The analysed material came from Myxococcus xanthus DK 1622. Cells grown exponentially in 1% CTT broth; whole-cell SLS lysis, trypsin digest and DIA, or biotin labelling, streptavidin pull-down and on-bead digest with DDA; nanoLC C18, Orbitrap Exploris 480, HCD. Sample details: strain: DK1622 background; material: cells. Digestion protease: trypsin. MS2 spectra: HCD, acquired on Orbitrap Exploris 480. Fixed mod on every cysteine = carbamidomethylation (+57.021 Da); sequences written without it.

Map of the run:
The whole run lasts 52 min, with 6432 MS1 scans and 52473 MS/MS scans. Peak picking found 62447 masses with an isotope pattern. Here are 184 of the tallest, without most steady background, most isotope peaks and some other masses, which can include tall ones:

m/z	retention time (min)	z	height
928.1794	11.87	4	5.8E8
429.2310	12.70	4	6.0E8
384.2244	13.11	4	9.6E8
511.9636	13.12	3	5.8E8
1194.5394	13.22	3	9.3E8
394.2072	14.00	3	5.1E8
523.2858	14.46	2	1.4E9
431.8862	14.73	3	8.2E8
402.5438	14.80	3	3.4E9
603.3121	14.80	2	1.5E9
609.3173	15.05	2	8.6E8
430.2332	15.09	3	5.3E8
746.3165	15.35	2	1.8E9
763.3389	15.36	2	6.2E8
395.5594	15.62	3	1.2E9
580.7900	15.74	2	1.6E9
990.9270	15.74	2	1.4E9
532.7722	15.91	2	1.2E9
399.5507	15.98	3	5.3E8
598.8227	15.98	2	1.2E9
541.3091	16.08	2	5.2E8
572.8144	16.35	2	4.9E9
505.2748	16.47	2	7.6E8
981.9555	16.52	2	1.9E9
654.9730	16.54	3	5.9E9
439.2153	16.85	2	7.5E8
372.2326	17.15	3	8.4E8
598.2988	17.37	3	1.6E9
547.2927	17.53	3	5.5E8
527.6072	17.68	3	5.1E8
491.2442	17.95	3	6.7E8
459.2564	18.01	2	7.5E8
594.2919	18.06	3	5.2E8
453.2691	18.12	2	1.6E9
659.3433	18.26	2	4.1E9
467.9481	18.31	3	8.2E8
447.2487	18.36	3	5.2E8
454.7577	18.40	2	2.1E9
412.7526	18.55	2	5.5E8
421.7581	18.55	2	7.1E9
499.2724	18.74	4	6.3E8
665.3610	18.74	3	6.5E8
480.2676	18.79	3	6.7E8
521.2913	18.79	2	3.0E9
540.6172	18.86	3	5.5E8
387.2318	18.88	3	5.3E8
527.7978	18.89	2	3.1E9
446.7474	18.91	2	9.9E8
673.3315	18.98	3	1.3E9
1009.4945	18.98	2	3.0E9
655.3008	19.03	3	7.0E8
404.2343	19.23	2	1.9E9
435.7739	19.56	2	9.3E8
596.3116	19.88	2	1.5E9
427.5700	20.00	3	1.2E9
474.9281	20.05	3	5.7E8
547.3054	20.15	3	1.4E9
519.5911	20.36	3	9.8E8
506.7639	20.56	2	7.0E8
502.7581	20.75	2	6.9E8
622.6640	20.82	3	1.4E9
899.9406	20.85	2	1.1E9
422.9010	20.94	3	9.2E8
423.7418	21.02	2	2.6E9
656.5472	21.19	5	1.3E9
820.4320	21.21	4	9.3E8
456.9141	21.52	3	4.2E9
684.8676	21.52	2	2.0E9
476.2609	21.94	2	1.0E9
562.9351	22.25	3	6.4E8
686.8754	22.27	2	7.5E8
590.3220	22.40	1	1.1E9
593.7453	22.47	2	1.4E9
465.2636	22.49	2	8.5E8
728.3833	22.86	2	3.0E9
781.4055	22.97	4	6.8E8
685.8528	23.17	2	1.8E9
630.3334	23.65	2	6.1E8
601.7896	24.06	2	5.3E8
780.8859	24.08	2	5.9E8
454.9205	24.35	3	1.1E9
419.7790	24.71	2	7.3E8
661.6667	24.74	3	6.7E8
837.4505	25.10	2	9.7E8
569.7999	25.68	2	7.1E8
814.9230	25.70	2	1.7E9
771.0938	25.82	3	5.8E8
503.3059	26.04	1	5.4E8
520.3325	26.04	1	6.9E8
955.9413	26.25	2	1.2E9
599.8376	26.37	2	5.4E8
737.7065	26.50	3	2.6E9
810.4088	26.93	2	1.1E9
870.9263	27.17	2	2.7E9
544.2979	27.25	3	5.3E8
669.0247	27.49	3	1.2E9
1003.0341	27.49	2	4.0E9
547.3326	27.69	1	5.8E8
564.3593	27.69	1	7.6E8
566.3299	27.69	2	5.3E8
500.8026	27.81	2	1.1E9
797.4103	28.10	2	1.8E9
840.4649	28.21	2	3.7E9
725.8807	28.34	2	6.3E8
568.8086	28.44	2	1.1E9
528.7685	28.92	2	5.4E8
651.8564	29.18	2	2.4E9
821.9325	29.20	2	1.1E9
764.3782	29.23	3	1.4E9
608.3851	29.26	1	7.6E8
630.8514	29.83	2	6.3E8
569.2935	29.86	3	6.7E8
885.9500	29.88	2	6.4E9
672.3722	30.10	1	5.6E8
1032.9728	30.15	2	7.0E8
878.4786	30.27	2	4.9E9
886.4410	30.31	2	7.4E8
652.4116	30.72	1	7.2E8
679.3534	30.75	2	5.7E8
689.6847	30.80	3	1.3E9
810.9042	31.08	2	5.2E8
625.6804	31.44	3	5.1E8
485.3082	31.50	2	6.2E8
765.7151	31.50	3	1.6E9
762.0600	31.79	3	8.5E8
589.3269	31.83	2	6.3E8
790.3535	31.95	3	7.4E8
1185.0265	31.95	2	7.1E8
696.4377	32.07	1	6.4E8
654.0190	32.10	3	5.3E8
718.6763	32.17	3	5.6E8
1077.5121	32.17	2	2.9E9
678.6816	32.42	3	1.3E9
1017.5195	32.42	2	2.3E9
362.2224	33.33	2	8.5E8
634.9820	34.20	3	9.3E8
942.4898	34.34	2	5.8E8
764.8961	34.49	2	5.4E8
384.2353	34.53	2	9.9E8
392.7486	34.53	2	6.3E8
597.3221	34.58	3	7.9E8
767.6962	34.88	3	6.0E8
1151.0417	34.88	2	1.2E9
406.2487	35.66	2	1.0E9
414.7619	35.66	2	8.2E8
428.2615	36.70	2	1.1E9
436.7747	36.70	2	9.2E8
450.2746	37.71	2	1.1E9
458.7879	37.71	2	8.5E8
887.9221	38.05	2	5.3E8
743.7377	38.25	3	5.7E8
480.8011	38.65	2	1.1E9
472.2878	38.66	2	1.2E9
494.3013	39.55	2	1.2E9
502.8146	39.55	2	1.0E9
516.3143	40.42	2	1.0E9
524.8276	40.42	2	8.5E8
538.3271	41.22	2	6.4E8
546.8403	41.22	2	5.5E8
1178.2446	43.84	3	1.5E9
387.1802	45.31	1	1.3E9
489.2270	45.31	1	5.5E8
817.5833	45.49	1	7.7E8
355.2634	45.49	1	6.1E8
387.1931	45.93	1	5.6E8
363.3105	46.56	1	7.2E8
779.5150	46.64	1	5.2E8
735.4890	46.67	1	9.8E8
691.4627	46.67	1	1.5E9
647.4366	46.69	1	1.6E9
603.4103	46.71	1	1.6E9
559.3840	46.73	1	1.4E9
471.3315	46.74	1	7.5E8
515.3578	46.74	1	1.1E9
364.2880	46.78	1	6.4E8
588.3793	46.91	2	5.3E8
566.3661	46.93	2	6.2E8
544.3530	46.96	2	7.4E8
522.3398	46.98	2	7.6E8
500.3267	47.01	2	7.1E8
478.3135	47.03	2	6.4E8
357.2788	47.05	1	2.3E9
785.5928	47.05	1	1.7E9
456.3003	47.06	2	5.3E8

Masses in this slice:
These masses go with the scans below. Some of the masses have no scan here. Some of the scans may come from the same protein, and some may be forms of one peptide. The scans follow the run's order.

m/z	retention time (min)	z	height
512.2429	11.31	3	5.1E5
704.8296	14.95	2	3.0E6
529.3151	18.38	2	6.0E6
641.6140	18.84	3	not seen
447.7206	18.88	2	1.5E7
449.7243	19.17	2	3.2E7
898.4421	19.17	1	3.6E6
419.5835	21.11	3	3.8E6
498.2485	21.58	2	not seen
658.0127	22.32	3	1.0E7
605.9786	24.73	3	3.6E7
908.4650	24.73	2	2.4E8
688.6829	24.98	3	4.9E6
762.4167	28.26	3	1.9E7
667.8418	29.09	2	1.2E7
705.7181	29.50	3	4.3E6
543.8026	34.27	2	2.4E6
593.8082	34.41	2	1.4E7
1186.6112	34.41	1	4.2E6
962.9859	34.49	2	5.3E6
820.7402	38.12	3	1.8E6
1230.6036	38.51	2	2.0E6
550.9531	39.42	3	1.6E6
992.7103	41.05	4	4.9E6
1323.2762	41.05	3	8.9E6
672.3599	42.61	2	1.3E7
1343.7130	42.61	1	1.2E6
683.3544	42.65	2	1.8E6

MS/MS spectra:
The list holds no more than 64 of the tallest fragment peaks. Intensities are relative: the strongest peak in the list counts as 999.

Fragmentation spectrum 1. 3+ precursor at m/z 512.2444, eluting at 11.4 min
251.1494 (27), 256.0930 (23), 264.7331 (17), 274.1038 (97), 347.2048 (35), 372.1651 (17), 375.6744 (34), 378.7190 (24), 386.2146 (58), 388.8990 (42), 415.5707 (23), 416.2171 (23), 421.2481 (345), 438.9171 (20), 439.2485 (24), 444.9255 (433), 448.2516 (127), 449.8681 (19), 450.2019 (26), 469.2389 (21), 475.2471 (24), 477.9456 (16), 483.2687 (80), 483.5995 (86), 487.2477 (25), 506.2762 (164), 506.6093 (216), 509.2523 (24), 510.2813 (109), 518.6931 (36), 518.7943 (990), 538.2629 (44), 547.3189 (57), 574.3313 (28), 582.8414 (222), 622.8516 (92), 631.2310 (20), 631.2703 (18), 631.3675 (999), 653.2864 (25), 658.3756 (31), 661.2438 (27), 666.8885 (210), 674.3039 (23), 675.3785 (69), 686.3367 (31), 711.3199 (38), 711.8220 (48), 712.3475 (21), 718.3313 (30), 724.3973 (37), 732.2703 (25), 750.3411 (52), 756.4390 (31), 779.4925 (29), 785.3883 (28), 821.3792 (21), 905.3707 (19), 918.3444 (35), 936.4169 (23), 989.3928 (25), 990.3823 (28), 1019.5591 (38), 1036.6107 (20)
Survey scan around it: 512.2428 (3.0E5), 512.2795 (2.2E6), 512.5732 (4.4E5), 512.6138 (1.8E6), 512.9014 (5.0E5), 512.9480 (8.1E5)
Fragment ions: 538.26 (y4) | 653.29 (y5 +D) | 750.34 (y6 +P) | 375.67 (y6++) | 821.38 (y7 +A) | 936.42 (y8 +D) | 711.32 (y13++) | 785.39 (b8) | 711.82 (y13++ iso1)
Ranking:
  LGQGDKDAPDYEAR (90%)

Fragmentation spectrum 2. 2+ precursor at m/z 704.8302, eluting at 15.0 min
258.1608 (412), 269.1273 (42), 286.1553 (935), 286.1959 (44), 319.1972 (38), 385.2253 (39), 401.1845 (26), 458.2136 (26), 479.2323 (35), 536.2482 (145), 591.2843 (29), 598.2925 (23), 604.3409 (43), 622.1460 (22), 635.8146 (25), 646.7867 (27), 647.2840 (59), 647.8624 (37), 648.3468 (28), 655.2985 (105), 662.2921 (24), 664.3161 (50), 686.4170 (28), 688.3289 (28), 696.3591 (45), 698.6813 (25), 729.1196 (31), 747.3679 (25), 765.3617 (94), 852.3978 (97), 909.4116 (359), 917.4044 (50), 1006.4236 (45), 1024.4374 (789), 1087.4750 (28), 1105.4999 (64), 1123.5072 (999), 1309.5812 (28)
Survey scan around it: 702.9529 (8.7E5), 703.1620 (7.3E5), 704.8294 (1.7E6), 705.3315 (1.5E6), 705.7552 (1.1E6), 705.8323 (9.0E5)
Fragment ions: 319.20 (y3 +TAK) | 479.23 (y4 +C) | 536.25 (y5 +G) | 664.32 (y6 +Q) | 765.36 (y7 +T) | 852.40 (y8 +S) | 909.41 (y9 +G) | 1024.44 (y10 +D) | 1123.51 (y11 +V) | 1309.58 (y12 +W) | 655.30 (y12++) | 286.16 (b2 +VW) | 385.23 (b3 +V) | 647.28 (y6-NH3) | 1006.42 (y10-H2O) | 1105.50 (y11-H2O) | 646.79 (y12-NH3++) | 258.16 (a2) | 401.18 (int WVD)
Ranking:
  VWVDGSTQGCTAK (99%)

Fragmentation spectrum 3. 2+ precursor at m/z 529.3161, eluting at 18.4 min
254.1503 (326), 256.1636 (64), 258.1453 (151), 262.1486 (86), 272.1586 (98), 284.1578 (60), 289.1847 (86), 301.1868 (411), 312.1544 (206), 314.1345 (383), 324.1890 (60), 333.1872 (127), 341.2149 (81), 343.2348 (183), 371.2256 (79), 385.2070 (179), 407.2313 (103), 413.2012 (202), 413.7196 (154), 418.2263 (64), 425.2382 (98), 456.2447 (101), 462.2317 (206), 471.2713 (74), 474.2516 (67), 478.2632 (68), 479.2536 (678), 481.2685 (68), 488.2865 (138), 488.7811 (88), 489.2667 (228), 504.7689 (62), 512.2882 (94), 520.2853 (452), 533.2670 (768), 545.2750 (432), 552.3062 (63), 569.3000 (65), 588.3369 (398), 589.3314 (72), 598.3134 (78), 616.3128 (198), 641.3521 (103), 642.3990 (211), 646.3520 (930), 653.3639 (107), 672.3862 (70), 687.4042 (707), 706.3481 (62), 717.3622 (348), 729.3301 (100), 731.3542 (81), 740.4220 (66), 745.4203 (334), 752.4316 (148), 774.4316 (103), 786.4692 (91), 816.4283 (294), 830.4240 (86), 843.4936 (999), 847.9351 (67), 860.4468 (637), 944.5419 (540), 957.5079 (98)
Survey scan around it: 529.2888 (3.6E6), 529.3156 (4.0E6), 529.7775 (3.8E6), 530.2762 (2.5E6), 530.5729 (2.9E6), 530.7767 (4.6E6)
Fragment ions: 289.18 (y3 +AAK) | 418.23 (y4 +E) | 489.27 (y5 +A) | 588.34 (y6 +V) | 687.40 (y7 +V) | 786.47 (y8 +V) | 843.49 (y9 +G) | 944.54 (y10 +T) | 272.16 (b3 +ITG) | 371.23 (b4 +V) | 254.15 (b3-H2O) | 343.23 (a4) | 256.16 (int GVV) | 258.15 (int TGV)
Ranking:
  ITGVVVAEAAK (99%)
Looks chimeric with: QLVTAPM[Oxidation]PGK/2 at m/z 529.29, with 301.19 (y3) | 341.21 (b3) | 545.28 (y5) | 616.31 (y6) | 717.36 (y7) | 816.43 (y8)

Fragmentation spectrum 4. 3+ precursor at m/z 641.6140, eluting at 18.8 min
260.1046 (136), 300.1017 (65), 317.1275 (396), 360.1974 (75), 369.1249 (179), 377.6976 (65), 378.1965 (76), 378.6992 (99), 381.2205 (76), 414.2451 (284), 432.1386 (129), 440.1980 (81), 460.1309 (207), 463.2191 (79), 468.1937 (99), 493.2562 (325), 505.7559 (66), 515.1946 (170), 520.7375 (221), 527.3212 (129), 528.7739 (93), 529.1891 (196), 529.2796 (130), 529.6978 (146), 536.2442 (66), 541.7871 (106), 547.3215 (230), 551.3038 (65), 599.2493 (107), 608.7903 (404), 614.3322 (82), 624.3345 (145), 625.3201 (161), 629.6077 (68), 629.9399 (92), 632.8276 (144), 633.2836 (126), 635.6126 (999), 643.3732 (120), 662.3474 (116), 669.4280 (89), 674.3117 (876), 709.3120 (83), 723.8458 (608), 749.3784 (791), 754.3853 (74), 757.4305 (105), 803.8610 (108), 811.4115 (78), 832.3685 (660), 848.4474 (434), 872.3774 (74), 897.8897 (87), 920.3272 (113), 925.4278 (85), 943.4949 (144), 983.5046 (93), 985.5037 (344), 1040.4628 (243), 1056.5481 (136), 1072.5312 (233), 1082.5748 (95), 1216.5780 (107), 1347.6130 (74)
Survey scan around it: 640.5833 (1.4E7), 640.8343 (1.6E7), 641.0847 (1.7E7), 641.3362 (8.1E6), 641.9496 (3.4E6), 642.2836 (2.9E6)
Fragment ions: 547.32 (y5) | 662.35 (y6 +D) | 749.38 (y7 +S) | 848.45 (y8 +V) | 985.50 (y9 +H) | 493.26 (y9++) | 1056.55 (y10 +A) | 528.77 (y10++) | 1216.58 (y11 +C) | 608.79 (y11++) | 1347.61 (y12 +M) | 674.31 (y12++) | 723.85 (y13++ +V) | 803.86 (y14++ +C) | 536.24 (y14+++) | 832.37 (y15++ +G) | 897.89 (y16++ +M) | 260.10 (b2 +QM) | 317.13 (b3 +G) | 300.10 (b3-NH3) | 460.13 (b4-NH3) | 920.33 (b8-H2O) | 529.19 (b9-H2O++) | 635.61 (p-H2O+++)
Ranking:
  QMGCVMCAHVSDSTIAR (99%)

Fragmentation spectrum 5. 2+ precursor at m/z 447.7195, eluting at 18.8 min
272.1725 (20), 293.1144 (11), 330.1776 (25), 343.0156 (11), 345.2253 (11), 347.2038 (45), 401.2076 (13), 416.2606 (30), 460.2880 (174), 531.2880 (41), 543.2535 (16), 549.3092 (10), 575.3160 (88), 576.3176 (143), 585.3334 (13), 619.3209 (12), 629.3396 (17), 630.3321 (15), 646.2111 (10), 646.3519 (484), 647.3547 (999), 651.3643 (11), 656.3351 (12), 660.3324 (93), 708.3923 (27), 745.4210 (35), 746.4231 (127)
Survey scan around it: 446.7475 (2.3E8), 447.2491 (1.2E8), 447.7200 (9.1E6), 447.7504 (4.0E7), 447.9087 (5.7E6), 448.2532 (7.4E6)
Fragment ions: 345.23 (y3 +LGR) | 416.26 (y4 +A) | 531.29 (y5 +D) | 660.33 (y6 +E)
Ranking:
  SFEDALGR (90%)
Looks chimeric with: FVADITAR/2 at m/z 446.75, with 347.20 (y3) | 460.29 (y4) | 575.32 (y5) | 646.35 (y6) | 745.42 (y7)

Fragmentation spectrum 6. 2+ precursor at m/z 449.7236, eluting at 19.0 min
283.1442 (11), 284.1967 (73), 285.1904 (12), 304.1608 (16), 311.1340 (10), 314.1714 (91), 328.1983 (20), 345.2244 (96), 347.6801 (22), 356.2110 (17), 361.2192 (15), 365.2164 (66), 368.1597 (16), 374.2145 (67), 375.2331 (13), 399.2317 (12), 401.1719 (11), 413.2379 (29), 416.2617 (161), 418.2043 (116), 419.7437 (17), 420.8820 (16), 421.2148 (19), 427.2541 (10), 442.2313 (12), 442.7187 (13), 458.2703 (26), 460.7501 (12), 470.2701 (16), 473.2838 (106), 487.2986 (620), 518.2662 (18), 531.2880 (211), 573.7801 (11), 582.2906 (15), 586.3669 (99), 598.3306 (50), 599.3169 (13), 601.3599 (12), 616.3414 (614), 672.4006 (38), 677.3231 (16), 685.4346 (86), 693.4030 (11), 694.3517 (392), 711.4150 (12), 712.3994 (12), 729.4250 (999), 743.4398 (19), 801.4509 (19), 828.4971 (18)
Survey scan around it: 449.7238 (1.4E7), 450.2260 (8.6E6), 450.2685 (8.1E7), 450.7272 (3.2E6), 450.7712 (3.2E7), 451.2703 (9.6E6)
Fragment ions: 304.16 (y2 +ER) | 418.20 (y3 +N) | 531.29 (y4 +L) | 694.35 (y5 +Y) | 347.68 (y5++) | 421.21 (y6++ +F) | 368.16 (b3 +GFY) | 677.32 (y5-NH3)
Ranking:
  GFYLNER (99%)
Looks chimeric with: AVLEAAGIR/2 at m/z 450.27, with 284.20 (b3) | 345.22 (y3) | 413.24 (b4) | 416.26 (y4) | 487.30 (y5) | 616.34 (y6) | 729.43 (y7) | 828.50 (y8)

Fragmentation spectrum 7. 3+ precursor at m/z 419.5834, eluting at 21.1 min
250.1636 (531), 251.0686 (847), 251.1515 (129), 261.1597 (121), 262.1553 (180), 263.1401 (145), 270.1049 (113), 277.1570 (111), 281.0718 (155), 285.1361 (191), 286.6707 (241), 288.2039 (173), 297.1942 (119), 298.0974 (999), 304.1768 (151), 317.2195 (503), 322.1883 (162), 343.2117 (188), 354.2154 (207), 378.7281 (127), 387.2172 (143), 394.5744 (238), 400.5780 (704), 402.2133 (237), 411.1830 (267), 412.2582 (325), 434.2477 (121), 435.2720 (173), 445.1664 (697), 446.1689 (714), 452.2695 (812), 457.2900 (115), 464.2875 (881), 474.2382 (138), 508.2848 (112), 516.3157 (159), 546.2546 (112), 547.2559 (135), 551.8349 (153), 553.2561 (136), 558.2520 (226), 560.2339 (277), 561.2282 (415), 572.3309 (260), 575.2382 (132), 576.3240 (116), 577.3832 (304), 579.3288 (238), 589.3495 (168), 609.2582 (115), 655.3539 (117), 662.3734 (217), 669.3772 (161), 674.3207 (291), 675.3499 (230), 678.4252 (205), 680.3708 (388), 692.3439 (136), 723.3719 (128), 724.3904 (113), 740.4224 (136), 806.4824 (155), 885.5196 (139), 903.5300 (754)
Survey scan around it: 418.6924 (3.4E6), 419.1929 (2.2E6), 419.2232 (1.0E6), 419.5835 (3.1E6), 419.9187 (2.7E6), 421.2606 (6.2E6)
Fragment ions: 317.22 (y3 +LGK) | 464.29 (y4 +F) | 678.43 (y6 +TL) | 806.48 (y8 +GA) | 903.53 (y9 +P) | 452.27 (y9++) | 516.32 (y10++ +K) | 551.83 (y11++ +A) | 400.58 (y12+++ +P) | 354.22 (b4) | 508.28 (b6 +PG) | 579.33 (b7 +A) | 680.37 (b8 +T) | 885.52 (y9-H2O) | 434.25 (b5-NH3) | 662.37 (b8-H2O) | 297.19 (int PAK)
Ranking:
  GPAKPGATLFLGK (99%)

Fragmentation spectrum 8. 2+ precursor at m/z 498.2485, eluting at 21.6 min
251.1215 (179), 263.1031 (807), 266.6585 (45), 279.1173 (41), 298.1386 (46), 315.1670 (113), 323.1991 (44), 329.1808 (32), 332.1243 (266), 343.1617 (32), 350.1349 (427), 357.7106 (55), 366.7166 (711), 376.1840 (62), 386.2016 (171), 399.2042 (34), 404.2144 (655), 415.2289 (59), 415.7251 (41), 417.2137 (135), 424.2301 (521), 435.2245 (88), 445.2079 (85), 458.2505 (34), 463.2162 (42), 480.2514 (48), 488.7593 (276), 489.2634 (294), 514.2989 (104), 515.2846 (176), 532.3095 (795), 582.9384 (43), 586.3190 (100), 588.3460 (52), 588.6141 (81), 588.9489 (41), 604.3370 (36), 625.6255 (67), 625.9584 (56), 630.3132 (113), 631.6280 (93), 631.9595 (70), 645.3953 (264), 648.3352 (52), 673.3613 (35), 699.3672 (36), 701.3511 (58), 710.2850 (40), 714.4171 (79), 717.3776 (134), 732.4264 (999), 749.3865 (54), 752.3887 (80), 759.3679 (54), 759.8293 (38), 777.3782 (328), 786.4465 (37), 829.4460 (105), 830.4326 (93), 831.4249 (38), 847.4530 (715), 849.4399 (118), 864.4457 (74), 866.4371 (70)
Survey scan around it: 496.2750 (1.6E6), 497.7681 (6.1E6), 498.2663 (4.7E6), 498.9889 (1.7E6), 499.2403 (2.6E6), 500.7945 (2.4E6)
Fragment ions: 376.18 (y3 +NDK) | 489.26 (y4 +I) | 717.38 (y6 +EV) | 864.45 (y7 +F) | 279.12 (b2 +MF) | 699.37 (y6-H2O) | 251.12 (a2)
Ranking:
  MFEVINDK (90%)

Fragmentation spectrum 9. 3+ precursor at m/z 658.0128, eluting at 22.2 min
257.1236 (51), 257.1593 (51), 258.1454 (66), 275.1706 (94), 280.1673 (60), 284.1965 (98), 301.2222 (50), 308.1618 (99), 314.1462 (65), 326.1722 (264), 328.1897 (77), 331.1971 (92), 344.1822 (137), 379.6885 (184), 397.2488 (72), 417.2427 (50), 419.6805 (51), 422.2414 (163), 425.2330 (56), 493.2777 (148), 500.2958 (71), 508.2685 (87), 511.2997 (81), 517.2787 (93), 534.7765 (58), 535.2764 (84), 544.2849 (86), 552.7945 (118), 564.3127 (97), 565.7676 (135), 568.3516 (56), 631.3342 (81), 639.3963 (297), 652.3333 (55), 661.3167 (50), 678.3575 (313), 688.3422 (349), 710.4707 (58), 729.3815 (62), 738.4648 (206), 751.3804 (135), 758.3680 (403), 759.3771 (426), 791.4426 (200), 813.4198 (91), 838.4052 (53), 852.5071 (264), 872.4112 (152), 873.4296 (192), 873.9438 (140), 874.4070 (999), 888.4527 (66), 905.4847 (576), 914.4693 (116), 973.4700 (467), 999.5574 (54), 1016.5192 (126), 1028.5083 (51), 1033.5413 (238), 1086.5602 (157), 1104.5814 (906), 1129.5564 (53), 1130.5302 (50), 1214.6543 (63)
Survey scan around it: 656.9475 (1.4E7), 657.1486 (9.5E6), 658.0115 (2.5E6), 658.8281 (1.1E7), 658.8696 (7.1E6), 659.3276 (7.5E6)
Fragment ions: 417.24 (y4) | 661.32 (y6 +ED) | 758.37 (y7 +P) | 379.69 (y7++) | 872.41 (y8 +N) | 973.47 (y9 +T) | 568.35 (b6) | 639.40 (b7 +A) | 738.46 (b8 +V) | 852.51 (b9 +N) | 500.30 (b10++ +F) | 1214.65 (b12 +TN) | 710.47 (a8) | 652.33 (p-NH3+++) | 257.12 (int AGGA)
Ranking:
  RLLAGGAVNFTNPEDAQAK (98%)
Looks chimeric with: LVAQNLNAAFQK/2 at m/z 658.87, with 275.17 (y2) | 284.20 (b3) | 422.24 (y3) | 493.28 (y4) | 564.31 (y5) | 678.36 (y6) | 791.44 (y7) | 905.48 (y8) | 1033.54 (y9) | 1104.58 (y10)

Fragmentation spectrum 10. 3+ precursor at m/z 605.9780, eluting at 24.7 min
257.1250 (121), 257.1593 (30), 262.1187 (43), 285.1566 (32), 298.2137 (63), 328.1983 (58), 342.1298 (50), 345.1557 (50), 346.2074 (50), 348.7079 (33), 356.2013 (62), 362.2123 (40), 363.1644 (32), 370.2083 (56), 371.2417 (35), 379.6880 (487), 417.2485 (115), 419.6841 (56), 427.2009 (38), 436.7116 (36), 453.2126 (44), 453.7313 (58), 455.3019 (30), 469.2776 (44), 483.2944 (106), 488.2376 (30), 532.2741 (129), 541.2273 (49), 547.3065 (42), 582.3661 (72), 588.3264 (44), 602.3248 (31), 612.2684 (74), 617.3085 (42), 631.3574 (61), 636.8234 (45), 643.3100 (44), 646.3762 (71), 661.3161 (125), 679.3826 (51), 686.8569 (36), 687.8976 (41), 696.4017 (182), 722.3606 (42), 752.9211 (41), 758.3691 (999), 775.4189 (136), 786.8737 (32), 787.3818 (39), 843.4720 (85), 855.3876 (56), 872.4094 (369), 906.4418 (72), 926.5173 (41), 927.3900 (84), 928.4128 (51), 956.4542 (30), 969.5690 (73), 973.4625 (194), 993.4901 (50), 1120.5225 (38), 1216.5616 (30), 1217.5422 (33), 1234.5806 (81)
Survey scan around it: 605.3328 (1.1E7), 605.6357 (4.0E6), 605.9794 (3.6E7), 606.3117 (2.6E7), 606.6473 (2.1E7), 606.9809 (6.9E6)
Against scan 9, the neutral mass is about 156.10 Da lighter. The peaks in common include that scan's y4, y6, y7, y7++, y8 and y9. Shifted by that mass: scan 9's b7 to 483.29 (b6 here), b8 to 582.37 (b7 here), b9 to 696.40 (b8 here).
Fragment ions: 346.21 (y3 +QAK) | 417.25 (y4 +A) | 532.27 (y5 +D) | 661.32 (y6 +E) | 758.37 (y7 +P) | 379.69 (y7++) | 872.41 (y8 +N) | 436.71 (y8++) | 973.46 (y9 +T) | 1120.52 (y10 +F) | 1234.58 (y11 +N) | 298.21 (b3 +LLA) | 483.29 (b6 +GGA) | 582.37 (b7 +V) | 696.40 (b8 +N) | 843.47 (b9 +F) | 328.20 (y3-H2O) | 643.31 (y6-H2O) | 855.39 (y8-NH3) | 1216.56 (y11-H2O) | 1217.54 (y11-NH3) | 722.36 (y14-H2O++) | 786.87 (y16-NH3++) | 679.38 (b8-NH3) | 926.52 (b10-H2O) | 455.30 (a6) | 257.13 (int AGGA) | 262.12 (int NF) | 285.16 (int AVN) | 342.13 (int PED) | 345.16 (int NFT-H2O) | 363.16 (int NFT) | 541.23 (int PEDAQ) | 612.27 (int PEDAQA) | 787.38 (y16-NH3++ iso1)
Ranking:
  LLAGGAVNFTNPEDAQAK (99%)

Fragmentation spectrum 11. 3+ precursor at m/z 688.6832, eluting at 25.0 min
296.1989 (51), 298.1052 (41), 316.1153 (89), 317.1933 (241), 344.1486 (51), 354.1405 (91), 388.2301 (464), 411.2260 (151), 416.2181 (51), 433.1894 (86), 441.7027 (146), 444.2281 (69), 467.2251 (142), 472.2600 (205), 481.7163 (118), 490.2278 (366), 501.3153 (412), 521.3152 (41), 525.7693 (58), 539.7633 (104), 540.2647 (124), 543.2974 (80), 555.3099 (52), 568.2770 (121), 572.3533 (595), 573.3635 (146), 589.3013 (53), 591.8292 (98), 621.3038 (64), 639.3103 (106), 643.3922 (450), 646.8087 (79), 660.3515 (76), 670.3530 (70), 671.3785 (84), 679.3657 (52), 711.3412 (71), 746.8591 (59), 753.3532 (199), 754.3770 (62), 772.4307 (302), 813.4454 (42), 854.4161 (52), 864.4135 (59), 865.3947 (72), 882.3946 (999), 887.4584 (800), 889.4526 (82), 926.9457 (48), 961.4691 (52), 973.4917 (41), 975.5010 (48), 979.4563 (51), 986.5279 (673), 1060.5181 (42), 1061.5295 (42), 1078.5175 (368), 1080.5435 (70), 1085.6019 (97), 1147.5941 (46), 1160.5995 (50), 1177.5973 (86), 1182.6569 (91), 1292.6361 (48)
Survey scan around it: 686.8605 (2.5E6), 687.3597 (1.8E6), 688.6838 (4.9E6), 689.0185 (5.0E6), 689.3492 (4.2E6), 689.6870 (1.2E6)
Fragment ions: 317.19 (y3 +AAR) | 388.23 (y4 +A) | 501.32 (y5 +L) | 572.35 (y6 +A) | 643.39 (y7 +A) | 772.43 (y8 +E) | 887.46 (y9 +D) | 444.23 (y9++) | 986.53 (y10 +V) | 1085.60 (y11 +V) | 543.30 (y11++) | 1182.66 (y12 +P) | 591.83 (y12++) | 354.14 (b3 +DTH) | 467.23 (b4 +L) | 568.28 (b5 +T) | 639.31 (b6 +A) | 753.35 (b7 +N) | 882.39 (b8 +E) | 441.70 (b8++) | 979.46 (b9 +P) | 490.23 (b9++) | 1078.52 (b10 +V) | 539.76 (b10++) | 1177.60 (b11 +V) | 589.30 (b11++) | 646.81 (b12++ +D) | 711.34 (b13++ +E) | 746.86 (b14++ +A) | 621.30 (b6-H2O) | 433.19 (b8-NH3++) | 481.72 (b9-NH3++) | 1060.52 (b10-H2O) | 296.20 (int PVV) | 298.11 (int DEA-H2O) | 316.12 (int DEA) | 344.15 (int VDE) | 411.23 (int PVVD) | 540.26 (int PVVDE) | 1061.53 (b10-H2O iso1)
Ranking:
  DTHLTANEPVVDEAALAAAR (99%)

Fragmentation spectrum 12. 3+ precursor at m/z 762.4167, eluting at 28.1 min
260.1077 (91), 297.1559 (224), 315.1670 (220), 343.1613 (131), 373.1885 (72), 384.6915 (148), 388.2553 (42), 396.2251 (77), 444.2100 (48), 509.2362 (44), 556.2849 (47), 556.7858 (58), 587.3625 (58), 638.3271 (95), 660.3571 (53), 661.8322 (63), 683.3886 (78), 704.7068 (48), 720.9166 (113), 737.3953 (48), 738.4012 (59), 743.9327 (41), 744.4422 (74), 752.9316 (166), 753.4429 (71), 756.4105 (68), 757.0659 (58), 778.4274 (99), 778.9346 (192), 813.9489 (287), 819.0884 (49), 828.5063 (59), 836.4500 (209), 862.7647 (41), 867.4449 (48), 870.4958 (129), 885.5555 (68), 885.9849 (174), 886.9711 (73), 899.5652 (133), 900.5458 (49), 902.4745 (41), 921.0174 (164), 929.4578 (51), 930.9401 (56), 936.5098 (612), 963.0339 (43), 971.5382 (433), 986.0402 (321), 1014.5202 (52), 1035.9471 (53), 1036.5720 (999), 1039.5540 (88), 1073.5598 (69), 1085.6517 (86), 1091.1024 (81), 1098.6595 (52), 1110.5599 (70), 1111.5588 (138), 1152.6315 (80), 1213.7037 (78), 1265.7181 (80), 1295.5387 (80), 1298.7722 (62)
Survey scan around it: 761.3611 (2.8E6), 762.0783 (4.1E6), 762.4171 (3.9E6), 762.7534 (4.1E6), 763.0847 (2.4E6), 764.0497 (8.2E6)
Fragment ions: 587.36 (y5) | 828.51 (y7 +QI) | 1085.65 (y10 +SVA) | 1213.70 (y11 +Q) | 720.92 (y14++ +GGL) | 778.43 (y15++ +D) | 813.95 (y16++ +A) | 870.50 (y17++ +I) | 921.02 (y18++ +T) | 971.54 (y19++ +T) | 343.16 (b4) | 444.21 (b5 +T) | 963.03 (y19-NH3++) | 315.17 (a4) | 756.41 (p-NH3+++) | 778.93 (y15++ iso1)
Ranking:
  DAGVTTIADGGLQSVAQINAVKR selected as M+1 (90%)

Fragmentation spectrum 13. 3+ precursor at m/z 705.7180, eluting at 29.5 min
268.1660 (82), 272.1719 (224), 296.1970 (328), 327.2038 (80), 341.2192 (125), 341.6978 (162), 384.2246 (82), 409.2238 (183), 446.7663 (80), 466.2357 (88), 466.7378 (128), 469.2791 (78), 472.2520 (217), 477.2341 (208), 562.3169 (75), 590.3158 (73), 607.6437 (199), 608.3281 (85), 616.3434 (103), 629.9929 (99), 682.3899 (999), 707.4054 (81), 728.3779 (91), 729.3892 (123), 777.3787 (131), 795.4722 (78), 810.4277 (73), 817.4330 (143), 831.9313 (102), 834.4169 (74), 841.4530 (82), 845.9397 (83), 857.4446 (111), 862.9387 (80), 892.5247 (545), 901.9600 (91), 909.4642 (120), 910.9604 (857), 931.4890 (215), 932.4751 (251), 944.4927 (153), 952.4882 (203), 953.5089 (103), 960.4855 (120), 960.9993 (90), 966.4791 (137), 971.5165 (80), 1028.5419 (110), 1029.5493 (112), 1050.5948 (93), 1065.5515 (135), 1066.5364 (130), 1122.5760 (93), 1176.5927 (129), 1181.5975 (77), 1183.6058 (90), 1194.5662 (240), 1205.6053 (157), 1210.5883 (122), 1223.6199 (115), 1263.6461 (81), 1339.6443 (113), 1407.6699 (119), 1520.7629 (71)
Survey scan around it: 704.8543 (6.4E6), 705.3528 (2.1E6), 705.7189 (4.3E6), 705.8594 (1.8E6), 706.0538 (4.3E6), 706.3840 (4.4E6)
Fragment ions: 472.25 (y4) | 682.39 (y6 +PL) | 341.70 (y6++) | 795.47 (y7 +L) | 892.52 (y8 +P) | 446.77 (y8++) | 1050.59 (y10 +GT) | 341.22 (b3 +NLI) | 909.46 (b8) | 966.48 (b9 +G) | 1065.55 (b10 +V) | 1122.58 (b11 +G) | 1223.62 (b12 +T) | 1205.61 (b12-H2O)
Ranking:
  NLILSHACGVGTPLPLPEAR (99%)
Looks chimeric with: LVGGVAVINVGAATETEMKEK/3 at m/z 706.05, with 327.20 (b4) | 1194.57 (y11) | 1407.67 (y13) | 1520.76 (y14)

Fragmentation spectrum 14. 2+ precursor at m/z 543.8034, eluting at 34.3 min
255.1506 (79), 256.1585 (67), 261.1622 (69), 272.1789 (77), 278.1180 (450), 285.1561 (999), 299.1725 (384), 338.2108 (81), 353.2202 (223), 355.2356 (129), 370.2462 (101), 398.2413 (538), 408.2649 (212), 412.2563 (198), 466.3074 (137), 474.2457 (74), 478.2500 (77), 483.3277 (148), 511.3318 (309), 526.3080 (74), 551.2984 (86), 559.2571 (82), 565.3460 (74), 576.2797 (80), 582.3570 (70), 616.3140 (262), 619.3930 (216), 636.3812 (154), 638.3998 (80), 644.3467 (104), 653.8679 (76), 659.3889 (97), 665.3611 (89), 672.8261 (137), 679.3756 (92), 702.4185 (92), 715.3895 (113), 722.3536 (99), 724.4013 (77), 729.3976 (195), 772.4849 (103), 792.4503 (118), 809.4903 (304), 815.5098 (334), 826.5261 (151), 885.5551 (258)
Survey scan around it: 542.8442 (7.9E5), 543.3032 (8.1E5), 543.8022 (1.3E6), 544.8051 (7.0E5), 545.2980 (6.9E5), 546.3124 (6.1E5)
Fragment ions: -
Ranking: no confident match

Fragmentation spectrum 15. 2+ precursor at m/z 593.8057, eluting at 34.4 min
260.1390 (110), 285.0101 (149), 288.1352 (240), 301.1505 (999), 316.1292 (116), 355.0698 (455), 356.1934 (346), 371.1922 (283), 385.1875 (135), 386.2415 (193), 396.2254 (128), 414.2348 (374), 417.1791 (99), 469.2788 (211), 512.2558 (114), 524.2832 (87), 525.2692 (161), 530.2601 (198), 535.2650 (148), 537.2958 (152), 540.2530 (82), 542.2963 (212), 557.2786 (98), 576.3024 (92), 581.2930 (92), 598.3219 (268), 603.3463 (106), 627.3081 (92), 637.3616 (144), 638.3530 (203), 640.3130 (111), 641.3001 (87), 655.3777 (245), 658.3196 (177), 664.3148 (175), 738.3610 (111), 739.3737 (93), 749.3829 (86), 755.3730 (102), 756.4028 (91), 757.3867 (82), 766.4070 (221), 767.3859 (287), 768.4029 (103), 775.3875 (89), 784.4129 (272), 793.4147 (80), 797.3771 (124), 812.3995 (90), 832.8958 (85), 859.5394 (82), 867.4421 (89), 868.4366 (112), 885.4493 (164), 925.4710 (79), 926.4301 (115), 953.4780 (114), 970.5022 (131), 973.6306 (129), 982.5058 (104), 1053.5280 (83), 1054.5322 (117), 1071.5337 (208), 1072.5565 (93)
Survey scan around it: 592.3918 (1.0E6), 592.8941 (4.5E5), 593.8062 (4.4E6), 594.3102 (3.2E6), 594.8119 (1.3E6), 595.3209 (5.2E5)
Fragment ions: 301.15 (b3 +SVN) | 414.23 (b4 +I) | 542.30 (b5 +Q) | 655.38 (b6 +L) | 784.41 (b7 +E) | 970.50 (b8 +W) | 1071.53 (b9 +T) | 385.19 (y3-H2O) | 627.31 (y5-H2O) | 755.37 (y6-H2O) | 982.51 (y8-H2O) | 396.23 (b4-H2O) | 524.28 (b5-H2O) | 525.27 (b5-NH3) | 637.36 (b6-H2O) | 638.35 (b6-NH3) | 766.41 (b7-H2O) | 767.39 (b7-NH3) | 953.48 (b8-NH3) | 1053.53 (b9-H2O) | 1054.53 (b9-NH3) | 386.24 (a4) | 260.14 (int WT-CO) | 288.14 (int WT) | 316.13 (int EW) | 356.19 (int NIQ) | 371.19 (int QLE) | 417.18 (int EWT) | 469.28 (int NIQL) | 530.26 (int LEWT)
Ranking:
  SVNIQLEWTP (99%)

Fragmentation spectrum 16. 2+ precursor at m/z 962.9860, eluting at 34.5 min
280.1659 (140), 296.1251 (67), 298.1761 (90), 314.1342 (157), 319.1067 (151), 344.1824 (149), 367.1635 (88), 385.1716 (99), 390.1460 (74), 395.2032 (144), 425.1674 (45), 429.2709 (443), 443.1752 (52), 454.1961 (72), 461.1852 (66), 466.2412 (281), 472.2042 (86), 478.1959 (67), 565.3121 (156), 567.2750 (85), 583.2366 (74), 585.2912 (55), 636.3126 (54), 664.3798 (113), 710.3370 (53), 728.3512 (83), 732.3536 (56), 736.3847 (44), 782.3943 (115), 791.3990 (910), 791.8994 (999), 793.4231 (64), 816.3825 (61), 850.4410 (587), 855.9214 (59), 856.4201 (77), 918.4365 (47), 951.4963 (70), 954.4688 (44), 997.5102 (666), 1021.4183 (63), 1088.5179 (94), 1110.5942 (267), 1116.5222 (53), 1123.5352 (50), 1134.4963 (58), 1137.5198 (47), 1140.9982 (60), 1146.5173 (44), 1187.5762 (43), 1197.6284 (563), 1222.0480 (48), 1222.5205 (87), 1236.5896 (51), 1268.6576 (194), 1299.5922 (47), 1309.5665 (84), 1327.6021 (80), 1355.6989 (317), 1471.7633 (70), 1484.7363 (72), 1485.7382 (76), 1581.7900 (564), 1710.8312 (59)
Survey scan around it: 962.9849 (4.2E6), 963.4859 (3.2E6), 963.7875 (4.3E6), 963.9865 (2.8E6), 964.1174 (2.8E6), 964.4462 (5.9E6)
Fragment ions: 395.20 (y3 +YGR) | 466.24 (y4 +A) | 565.31 (y5 +V) | 664.38 (y6 +V) | 793.42 (y7 +E) | 850.44 (y8 +G) | 997.51 (y9 +F) | 1110.59 (y10 +L) | 1197.63 (y11 +S) | 1268.66 (y12 +A) | 1355.70 (y13 +S) | 1484.74 (y14 +E) | 1581.79 (y15 +P) | 791.40 (y15++) | 1710.83 (y16 +E) | 855.92 (y16++) | 344.18 (b3 +TLE) | 728.35 (b7) | 782.39 (y15-H2O++) | 710.34 (b7-H2O) | 954.47 (p-NH3++) | 296.13 (int PES-H2O) | 314.13 (int PES) | 385.17 (int PESA) | 443.18 (int EPES) | 472.20 (int PESAS) | 585.29 (int PESASL) | 791.90 (y15++ iso1) | 856.42 (y16++ iso1) | 1485.74 (y14 iso1)
Ranking:
  TLEPESASLFGEVVAYGR (99%)

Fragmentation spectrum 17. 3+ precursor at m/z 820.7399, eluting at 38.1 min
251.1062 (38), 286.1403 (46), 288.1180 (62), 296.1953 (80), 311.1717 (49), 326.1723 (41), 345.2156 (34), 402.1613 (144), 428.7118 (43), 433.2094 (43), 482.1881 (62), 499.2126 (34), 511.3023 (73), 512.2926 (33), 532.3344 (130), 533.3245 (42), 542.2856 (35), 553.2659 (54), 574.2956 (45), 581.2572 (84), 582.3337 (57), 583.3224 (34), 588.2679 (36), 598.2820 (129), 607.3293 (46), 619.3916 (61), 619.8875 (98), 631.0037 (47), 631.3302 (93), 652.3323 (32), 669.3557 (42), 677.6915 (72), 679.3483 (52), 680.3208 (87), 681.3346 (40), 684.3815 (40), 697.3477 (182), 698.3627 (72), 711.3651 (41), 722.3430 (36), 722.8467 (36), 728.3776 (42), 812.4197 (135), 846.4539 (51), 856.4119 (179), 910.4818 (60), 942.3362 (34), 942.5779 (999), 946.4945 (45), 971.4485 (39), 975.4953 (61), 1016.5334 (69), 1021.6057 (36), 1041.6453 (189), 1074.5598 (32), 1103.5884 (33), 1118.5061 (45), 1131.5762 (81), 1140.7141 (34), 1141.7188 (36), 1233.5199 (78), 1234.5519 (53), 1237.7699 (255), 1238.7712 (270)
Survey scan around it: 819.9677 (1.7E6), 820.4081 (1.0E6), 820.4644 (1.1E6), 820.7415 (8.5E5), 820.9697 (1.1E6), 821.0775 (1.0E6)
Fragment ions: 345.22 (y3 +PTK) | 856.41 (y9) | 428.71 (y9++) | 971.45 (y10 +D) | 1118.51 (y11 +F) | 1233.52 (y12 +D) | 722.34 (y14++ +PL) | 286.14 (b3 +VAD) | 433.21 (b4 +F) | 1016.53 (b10) | 722.85 (y14++ iso1)
Ranking:
  VADFVVLSANPLDFDPANGGDPTK selected as M+1 (90%)

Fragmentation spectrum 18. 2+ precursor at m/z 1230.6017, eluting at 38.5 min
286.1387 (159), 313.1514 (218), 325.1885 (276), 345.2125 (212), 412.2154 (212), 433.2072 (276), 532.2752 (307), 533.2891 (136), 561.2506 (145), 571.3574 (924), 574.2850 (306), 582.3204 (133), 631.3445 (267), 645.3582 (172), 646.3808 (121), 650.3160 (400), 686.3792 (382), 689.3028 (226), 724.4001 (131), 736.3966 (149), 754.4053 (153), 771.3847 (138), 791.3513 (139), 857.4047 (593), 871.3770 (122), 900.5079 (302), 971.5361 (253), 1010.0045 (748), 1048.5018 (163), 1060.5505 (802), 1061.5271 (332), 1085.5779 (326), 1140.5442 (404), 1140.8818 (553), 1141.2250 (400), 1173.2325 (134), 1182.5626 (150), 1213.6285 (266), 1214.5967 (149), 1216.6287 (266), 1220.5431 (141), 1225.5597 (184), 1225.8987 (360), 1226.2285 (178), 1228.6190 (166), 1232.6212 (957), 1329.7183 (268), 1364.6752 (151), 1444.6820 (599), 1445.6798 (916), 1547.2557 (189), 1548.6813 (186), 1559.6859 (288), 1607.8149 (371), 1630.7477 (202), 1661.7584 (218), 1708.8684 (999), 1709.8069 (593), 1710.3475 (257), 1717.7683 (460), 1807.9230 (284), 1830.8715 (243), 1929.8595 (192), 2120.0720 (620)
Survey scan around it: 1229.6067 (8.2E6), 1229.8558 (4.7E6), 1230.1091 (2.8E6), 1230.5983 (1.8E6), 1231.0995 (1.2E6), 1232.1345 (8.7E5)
Fragment ions: 345.21 (y3 +PTK) | 574.29 (y6 +GGD) | 689.30 (y7 +N[Deamidated]) | 857.40 (y9 +PA) | 286.14 (b3 +VAD) | 433.21 (b4 +F) | 532.28 (b5 +V) | 631.34 (b6 +V)
Ranking:
  VADFVVLSANPLDFDPAN[Deamidated]GGDPTK (90%)

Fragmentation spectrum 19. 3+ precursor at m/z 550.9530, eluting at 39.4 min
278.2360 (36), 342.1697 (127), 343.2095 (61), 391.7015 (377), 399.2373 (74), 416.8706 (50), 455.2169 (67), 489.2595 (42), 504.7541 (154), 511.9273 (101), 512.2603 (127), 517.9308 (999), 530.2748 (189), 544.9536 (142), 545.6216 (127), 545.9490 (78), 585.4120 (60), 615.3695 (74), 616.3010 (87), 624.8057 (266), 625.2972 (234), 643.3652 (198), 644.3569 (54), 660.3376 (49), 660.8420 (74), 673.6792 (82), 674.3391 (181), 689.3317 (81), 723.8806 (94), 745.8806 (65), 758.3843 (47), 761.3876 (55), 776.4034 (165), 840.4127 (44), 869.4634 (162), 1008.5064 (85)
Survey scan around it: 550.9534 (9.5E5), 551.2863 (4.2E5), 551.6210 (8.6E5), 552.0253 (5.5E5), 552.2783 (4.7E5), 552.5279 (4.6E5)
Fragment ions: 1008.51 (y9) | 399.24 (b3 +LRE) | 530.27 (b4 +M) | 643.37 (b5 +I) | 869.46 (b7 +PE) | 624.81 (b10++ +VLE[Cation:Ca]) | 674.34 (b11++ +V) | 723.88 (b12++ +V) | 512.26 (b4-H2O) | 616.30 (b10-NH3++) | 758.38 (b13-H2O++) | 615.37 (a5) | 544.95 (p-H2O+++)
Ranking:
  LREMIPEVLEVVSV, carrying a calcium ion in place of two protons (+37.947 Da) at an undetermined site (90%)

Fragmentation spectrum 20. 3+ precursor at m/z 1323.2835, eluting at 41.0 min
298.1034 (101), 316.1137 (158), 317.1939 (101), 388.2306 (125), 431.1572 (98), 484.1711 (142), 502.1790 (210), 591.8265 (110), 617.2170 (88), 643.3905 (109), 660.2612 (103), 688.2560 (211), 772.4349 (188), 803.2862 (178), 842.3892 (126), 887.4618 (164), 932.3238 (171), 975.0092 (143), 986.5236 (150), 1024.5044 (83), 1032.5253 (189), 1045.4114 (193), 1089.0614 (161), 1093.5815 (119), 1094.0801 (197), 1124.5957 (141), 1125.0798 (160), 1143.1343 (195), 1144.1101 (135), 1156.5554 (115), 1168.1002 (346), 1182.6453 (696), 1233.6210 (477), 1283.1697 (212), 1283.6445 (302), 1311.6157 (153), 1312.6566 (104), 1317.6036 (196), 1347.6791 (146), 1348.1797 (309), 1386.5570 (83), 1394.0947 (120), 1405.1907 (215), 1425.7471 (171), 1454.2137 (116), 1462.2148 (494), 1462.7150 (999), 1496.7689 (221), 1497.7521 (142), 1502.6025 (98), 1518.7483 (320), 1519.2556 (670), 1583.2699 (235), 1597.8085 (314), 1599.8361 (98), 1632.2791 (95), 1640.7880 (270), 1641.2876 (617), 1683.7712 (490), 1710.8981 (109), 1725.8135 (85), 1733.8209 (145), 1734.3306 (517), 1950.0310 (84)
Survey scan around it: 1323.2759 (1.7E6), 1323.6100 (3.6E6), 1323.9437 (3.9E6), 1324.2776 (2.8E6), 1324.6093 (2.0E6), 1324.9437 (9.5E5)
Compared with scan 11, the neutral mass is about 1903.80 Da heavier. The peaks in common include that scan's y3, y4, y7, y8, y9, y10, y12 and y12++.
Fragment ions: 317.19 (y3 +AAR) | 388.23 (y4 +A) | 643.39 (y7 +AAL) | 772.43 (y8 +E) | 887.46 (y9 +D) | 986.52 (y10 +V) | 1182.65 (y12 +PV) | 591.83 (y12++) | 1425.75 (y14 +NE) | 1496.77 (y15 +A) | 1597.81 (y16 +T) | 1710.90 (y17 +L) | 975.01 (y19++ +TH) | 1032.53 (y20++ +D) | 1089.06 (y21++ +L) | 1124.60 (y22++ +A) | 1168.10 (y23++ +S) | 1233.62 (y24++ +M) | 1283.17 (y25++ +V) | 1347.68 (y26++ +E) | 1405.19 (y27++ +D) | 1462.21 (y28++ +N) | 1518.75 (y29++ +L) | 1583.27 (y30++ +E) | 1640.79 (y31++ +D) | 1733.82 (y32++ +W) | 316.11 (b3 +GEE) | 502.18 (b5 +GE) | 688.26 (b6 +W) | 803.29 (b7 +D) | 932.32 (b8 +E) | 1045.41 (b9 +L) | 1502.60 (b13) | 1632.28 (y31-NH3++) | 298.10 (b3-H2O) | 484.17 (b5-H2O) | 660.26 (a6) | 1317.60 (p-NH3+++) | 431.16 (int EWD) | 1348.18 (y26++ iso1) | 1462.72 (y28++ iso1) | 1519.26 (y29++ iso1) | 1641.29 (y31++ iso1) | 1734.33 (y32++ iso1)
Ranking:
  GEEGEWDELNDEVMSALDTHLTANEPVVDEAALAAAR (90%)

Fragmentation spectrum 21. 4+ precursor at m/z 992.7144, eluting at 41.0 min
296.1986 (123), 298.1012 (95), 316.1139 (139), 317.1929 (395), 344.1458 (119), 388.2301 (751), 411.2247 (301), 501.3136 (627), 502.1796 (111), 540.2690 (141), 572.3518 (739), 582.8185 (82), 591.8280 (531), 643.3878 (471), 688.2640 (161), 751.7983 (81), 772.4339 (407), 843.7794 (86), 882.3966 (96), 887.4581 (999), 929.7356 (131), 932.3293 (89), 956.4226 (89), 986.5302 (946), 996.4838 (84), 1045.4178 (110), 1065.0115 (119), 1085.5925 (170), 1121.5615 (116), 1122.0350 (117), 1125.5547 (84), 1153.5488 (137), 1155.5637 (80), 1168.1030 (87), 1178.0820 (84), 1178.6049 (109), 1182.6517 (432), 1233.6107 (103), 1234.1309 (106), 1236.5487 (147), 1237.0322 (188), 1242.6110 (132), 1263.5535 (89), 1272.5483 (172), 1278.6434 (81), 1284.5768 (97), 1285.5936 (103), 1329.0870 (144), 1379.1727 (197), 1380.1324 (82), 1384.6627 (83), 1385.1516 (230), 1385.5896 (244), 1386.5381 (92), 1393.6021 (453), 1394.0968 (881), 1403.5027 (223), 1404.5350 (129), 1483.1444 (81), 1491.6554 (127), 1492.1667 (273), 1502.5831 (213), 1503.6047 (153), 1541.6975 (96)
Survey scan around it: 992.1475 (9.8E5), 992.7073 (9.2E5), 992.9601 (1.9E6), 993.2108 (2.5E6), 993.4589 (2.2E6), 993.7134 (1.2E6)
Same neutral mass as scan 20, at another charge and at about the same time. Shared peaks include that scan's y7, y8, y9, y10, y12, y12++, y23++ and y24++.
Fragment ions: 317.19 (y3 +AAR) | 388.23 (y4 +A) | 501.31 (y5 +L) | 572.35 (y6 +A) | 643.39 (y7 +A) | 772.43 (y8 +E) | 887.46 (y9 +D) | 986.53 (y10 +V) | 1085.59 (y11 +V) | 1182.65 (y12 +P) | 591.83 (y12++) | 1168.10 (y23++) | 1233.61 (y24++ +M) | 316.11 (b3 +GEE) | 502.18 (b5 +GE) | 688.26 (b6 +W) | 932.33 (b8 +DE) | 1045.42 (b9 +L) | 1403.50 (b12 +NDE) | 1502.58 (b13 +V) | 1236.55 (b22++) | 1329.09 (b24++ +AN) | 1393.60 (b25++ +E) | 1491.66 (b27++ +PV) | 582.82 (y12-H2O++) | 298.10 (b3-H2O) | 1263.55 (b23-NH3++) | 1483.14 (b27-NH3++) | 296.20 (int PVV) | 344.15 (int DEV) | 411.22 (int PVVD) | 540.27 (int PVVDE) | 1394.10 (b25++ iso1) | 1492.17 (b27++ iso1)
Ranking:
  GEEGEWDELNDEVMSALDTHLTANEPVVDEAALAAAR (90%)

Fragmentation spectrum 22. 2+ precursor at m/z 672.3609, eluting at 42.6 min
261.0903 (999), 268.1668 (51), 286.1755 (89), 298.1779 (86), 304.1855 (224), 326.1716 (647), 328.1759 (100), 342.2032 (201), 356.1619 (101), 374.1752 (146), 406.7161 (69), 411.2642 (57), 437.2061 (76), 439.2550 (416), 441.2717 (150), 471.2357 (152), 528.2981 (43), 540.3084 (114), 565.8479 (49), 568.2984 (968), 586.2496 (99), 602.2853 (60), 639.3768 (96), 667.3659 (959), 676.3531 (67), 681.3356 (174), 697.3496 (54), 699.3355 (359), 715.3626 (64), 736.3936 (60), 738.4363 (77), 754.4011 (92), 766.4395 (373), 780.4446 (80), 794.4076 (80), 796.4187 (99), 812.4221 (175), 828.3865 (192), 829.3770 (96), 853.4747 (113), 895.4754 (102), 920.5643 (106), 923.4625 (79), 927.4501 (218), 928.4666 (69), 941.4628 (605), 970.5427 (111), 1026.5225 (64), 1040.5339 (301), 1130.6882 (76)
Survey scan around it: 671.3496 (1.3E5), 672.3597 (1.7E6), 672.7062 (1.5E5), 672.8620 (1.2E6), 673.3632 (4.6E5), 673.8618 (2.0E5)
Fragment ions: 304.19 (y3 +VSV) | 970.54 (y9) | 261.09 (b2 +EM) | 374.18 (b3 +I) | 699.34 (b6 +PEV) | 812.42 (b7 +L) | 941.46 (b8 +E) | 1040.53 (b9 +V) | 286.18 (y3-H2O) | 356.16 (b3-H2O) | 681.34 (b6-H2O) | 794.41 (b7-H2O) | 923.46 (b8-H2O) | 326.17 (int PEV) | 342.20 (int EVL) | 439.26 (int IPEV) | 441.27 (int VLEV) | 568.30 (int PEVLE) | 667.37 (int PEVLEV)
Ranking:
  EMIPEVLEVVSV (99%)

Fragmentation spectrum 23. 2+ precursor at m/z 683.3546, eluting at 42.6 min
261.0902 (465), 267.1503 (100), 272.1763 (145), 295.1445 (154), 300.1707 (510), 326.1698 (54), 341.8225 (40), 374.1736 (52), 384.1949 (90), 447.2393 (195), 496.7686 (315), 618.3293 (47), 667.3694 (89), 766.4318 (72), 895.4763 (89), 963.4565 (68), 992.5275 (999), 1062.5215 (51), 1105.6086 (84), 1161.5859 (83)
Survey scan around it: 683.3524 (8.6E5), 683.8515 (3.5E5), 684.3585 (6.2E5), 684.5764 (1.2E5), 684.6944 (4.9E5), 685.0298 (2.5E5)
Compared with scan 22, the neutral mass is about 21.99 Da heavier. Shared peaks include that scan's b2 and b3. Shifted by that mass: that scan's b8 to 963.46, b9 to 1062.52, y9 to 992.53.
Fragment ions: 667.37 (y6) | 766.43 (y7 +V) | 895.48 (y8 +E) | 992.53 (y9 +P) | 1105.61 (y10 +I) | 261.09 (b2 +EM) | 374.17 (b3 +I) | 963.46 (b8) | 1062.52 (b9 +V) | 1161.59 (b10 +V) | 326.17 (int PEV)
Ranking:
  EMIPEVLEVVSV and a sodium ion in place of a proton (+21.982 Da), position not fixed by the fragments (90%)

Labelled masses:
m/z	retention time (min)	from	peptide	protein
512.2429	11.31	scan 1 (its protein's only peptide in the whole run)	LGQGDKDAPDYEAR	Acyl-CoA dehydrogenase (Q1D0R8) (rests on one peptide)
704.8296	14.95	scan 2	VWVDGSTQGCTAK	Lipoprotein (Q1D5J7)
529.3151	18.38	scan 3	ITGVVVAEAAK	Lipoprotein (Q1D5J7)
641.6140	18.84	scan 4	QMGCVMCAHVSDSTIAR	Uncharacterized protein (A0AAE6KQH7)
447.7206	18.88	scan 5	SFEDALGR	grpE
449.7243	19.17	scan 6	GFYLNER	grpE
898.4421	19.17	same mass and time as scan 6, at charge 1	GFYLNER	grpE
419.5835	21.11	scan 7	GPAKPGATLFLGK	Lipoprotein (Q1D5J7)
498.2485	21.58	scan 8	MFEVINDK	Uncharacterized protein (A0AAE6KQH7)
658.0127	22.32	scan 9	RLLAGGAVNFTNPEDAQAK	NifU family protein (Q1CZL7)
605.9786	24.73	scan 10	LLAGGAVNFTNPEDAQAK	NifU family protein (Q1CZL7)
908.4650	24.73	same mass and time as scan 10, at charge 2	LLAGGAVNFTNPEDAQAK	NifU family protein (Q1CZL7)
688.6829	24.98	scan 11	DTHLTANEPVVDEAALAAAR	NifU family protein (Q1CZL7)
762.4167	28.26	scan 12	DAGVTTIADGGLQSVAQINAVKR selected as M+1	Lipoprotein (Q1D5J7)
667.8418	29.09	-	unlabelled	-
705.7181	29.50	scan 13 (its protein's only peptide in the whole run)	NLILSHACGVGTPLPLPEAR	hutH (rests on one peptide)
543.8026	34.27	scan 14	unlabelled	-
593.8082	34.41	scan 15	SVNIQLEWTP	NifU family protein (Q1CZL7)
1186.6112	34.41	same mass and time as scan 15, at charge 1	SVNIQLEWTP	NifU family protein (Q1CZL7)
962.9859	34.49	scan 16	TLEPESASLFGEVVAYGR	Uncharacterized protein (A0AAE6KQH7)
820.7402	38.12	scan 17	VADFVVLSANPLDFDPANGGDPTK selected as M+1	Lipoprotein (Q1D5J7)
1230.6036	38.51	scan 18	VADFVVLSANPLDFDPAN[Deamidated]GGDPTK	Lipoprotein (Q1D5J7)
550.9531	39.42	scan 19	LREMIPEVLEVVSV and a calcium ion in place of two protons (+37.947 Da), position not fixed by the fragments	NifU family protein (Q1CZL7)
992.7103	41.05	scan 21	GEEGEWDELNDEVMSALDTHLTANEPVVDEAALAAAR	NifU family protein (Q1CZL7)
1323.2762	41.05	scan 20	GEEGEWDELNDEVMSALDTHLTANEPVVDEAALAAAR	NifU family protein (Q1CZL7)
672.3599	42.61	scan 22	EMIPEVLEVVSV	NifU family protein (Q1CZL7)
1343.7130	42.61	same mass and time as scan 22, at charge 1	EMIPEVLEVVSV	NifU family protein (Q1CZL7)
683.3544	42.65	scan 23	EMIPEVLEVVSV with a sodium ion in place of a proton (+21.982 Da) (unlocalised)	NifU family protein (Q1CZL7)

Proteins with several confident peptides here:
- Scans 2, 3, 7, 12, 17 and 18: 5 peptides of Lipoprotein (MXAN_3896, Q1D5J7). These scans cover residues 39-51, 315-337, 348-358, 390-402 and 627-650 of its 671 residues.
- Scans 4, 8 and 16: 3 peptides of Uncharacterized protein (BHS09_03370, A0AAE6KQH7). These scans cover residues 9-16 and 64-98 of its 150 residues.
- Scans 5 and 6: 2 peptides of Protein GrpE (grpE, P95333). These scans cover residues 149-156 and 197-203 of its 255 residues.
- Scans 9, 10, 11, 15, 19, 20, 21, 22 and 23: 7 peptides of NifU family protein (MXAN_6021, Q1CZL7). These scans cover residues 2-11, 23-41, 69-105 and 175-188 of its 188 residues.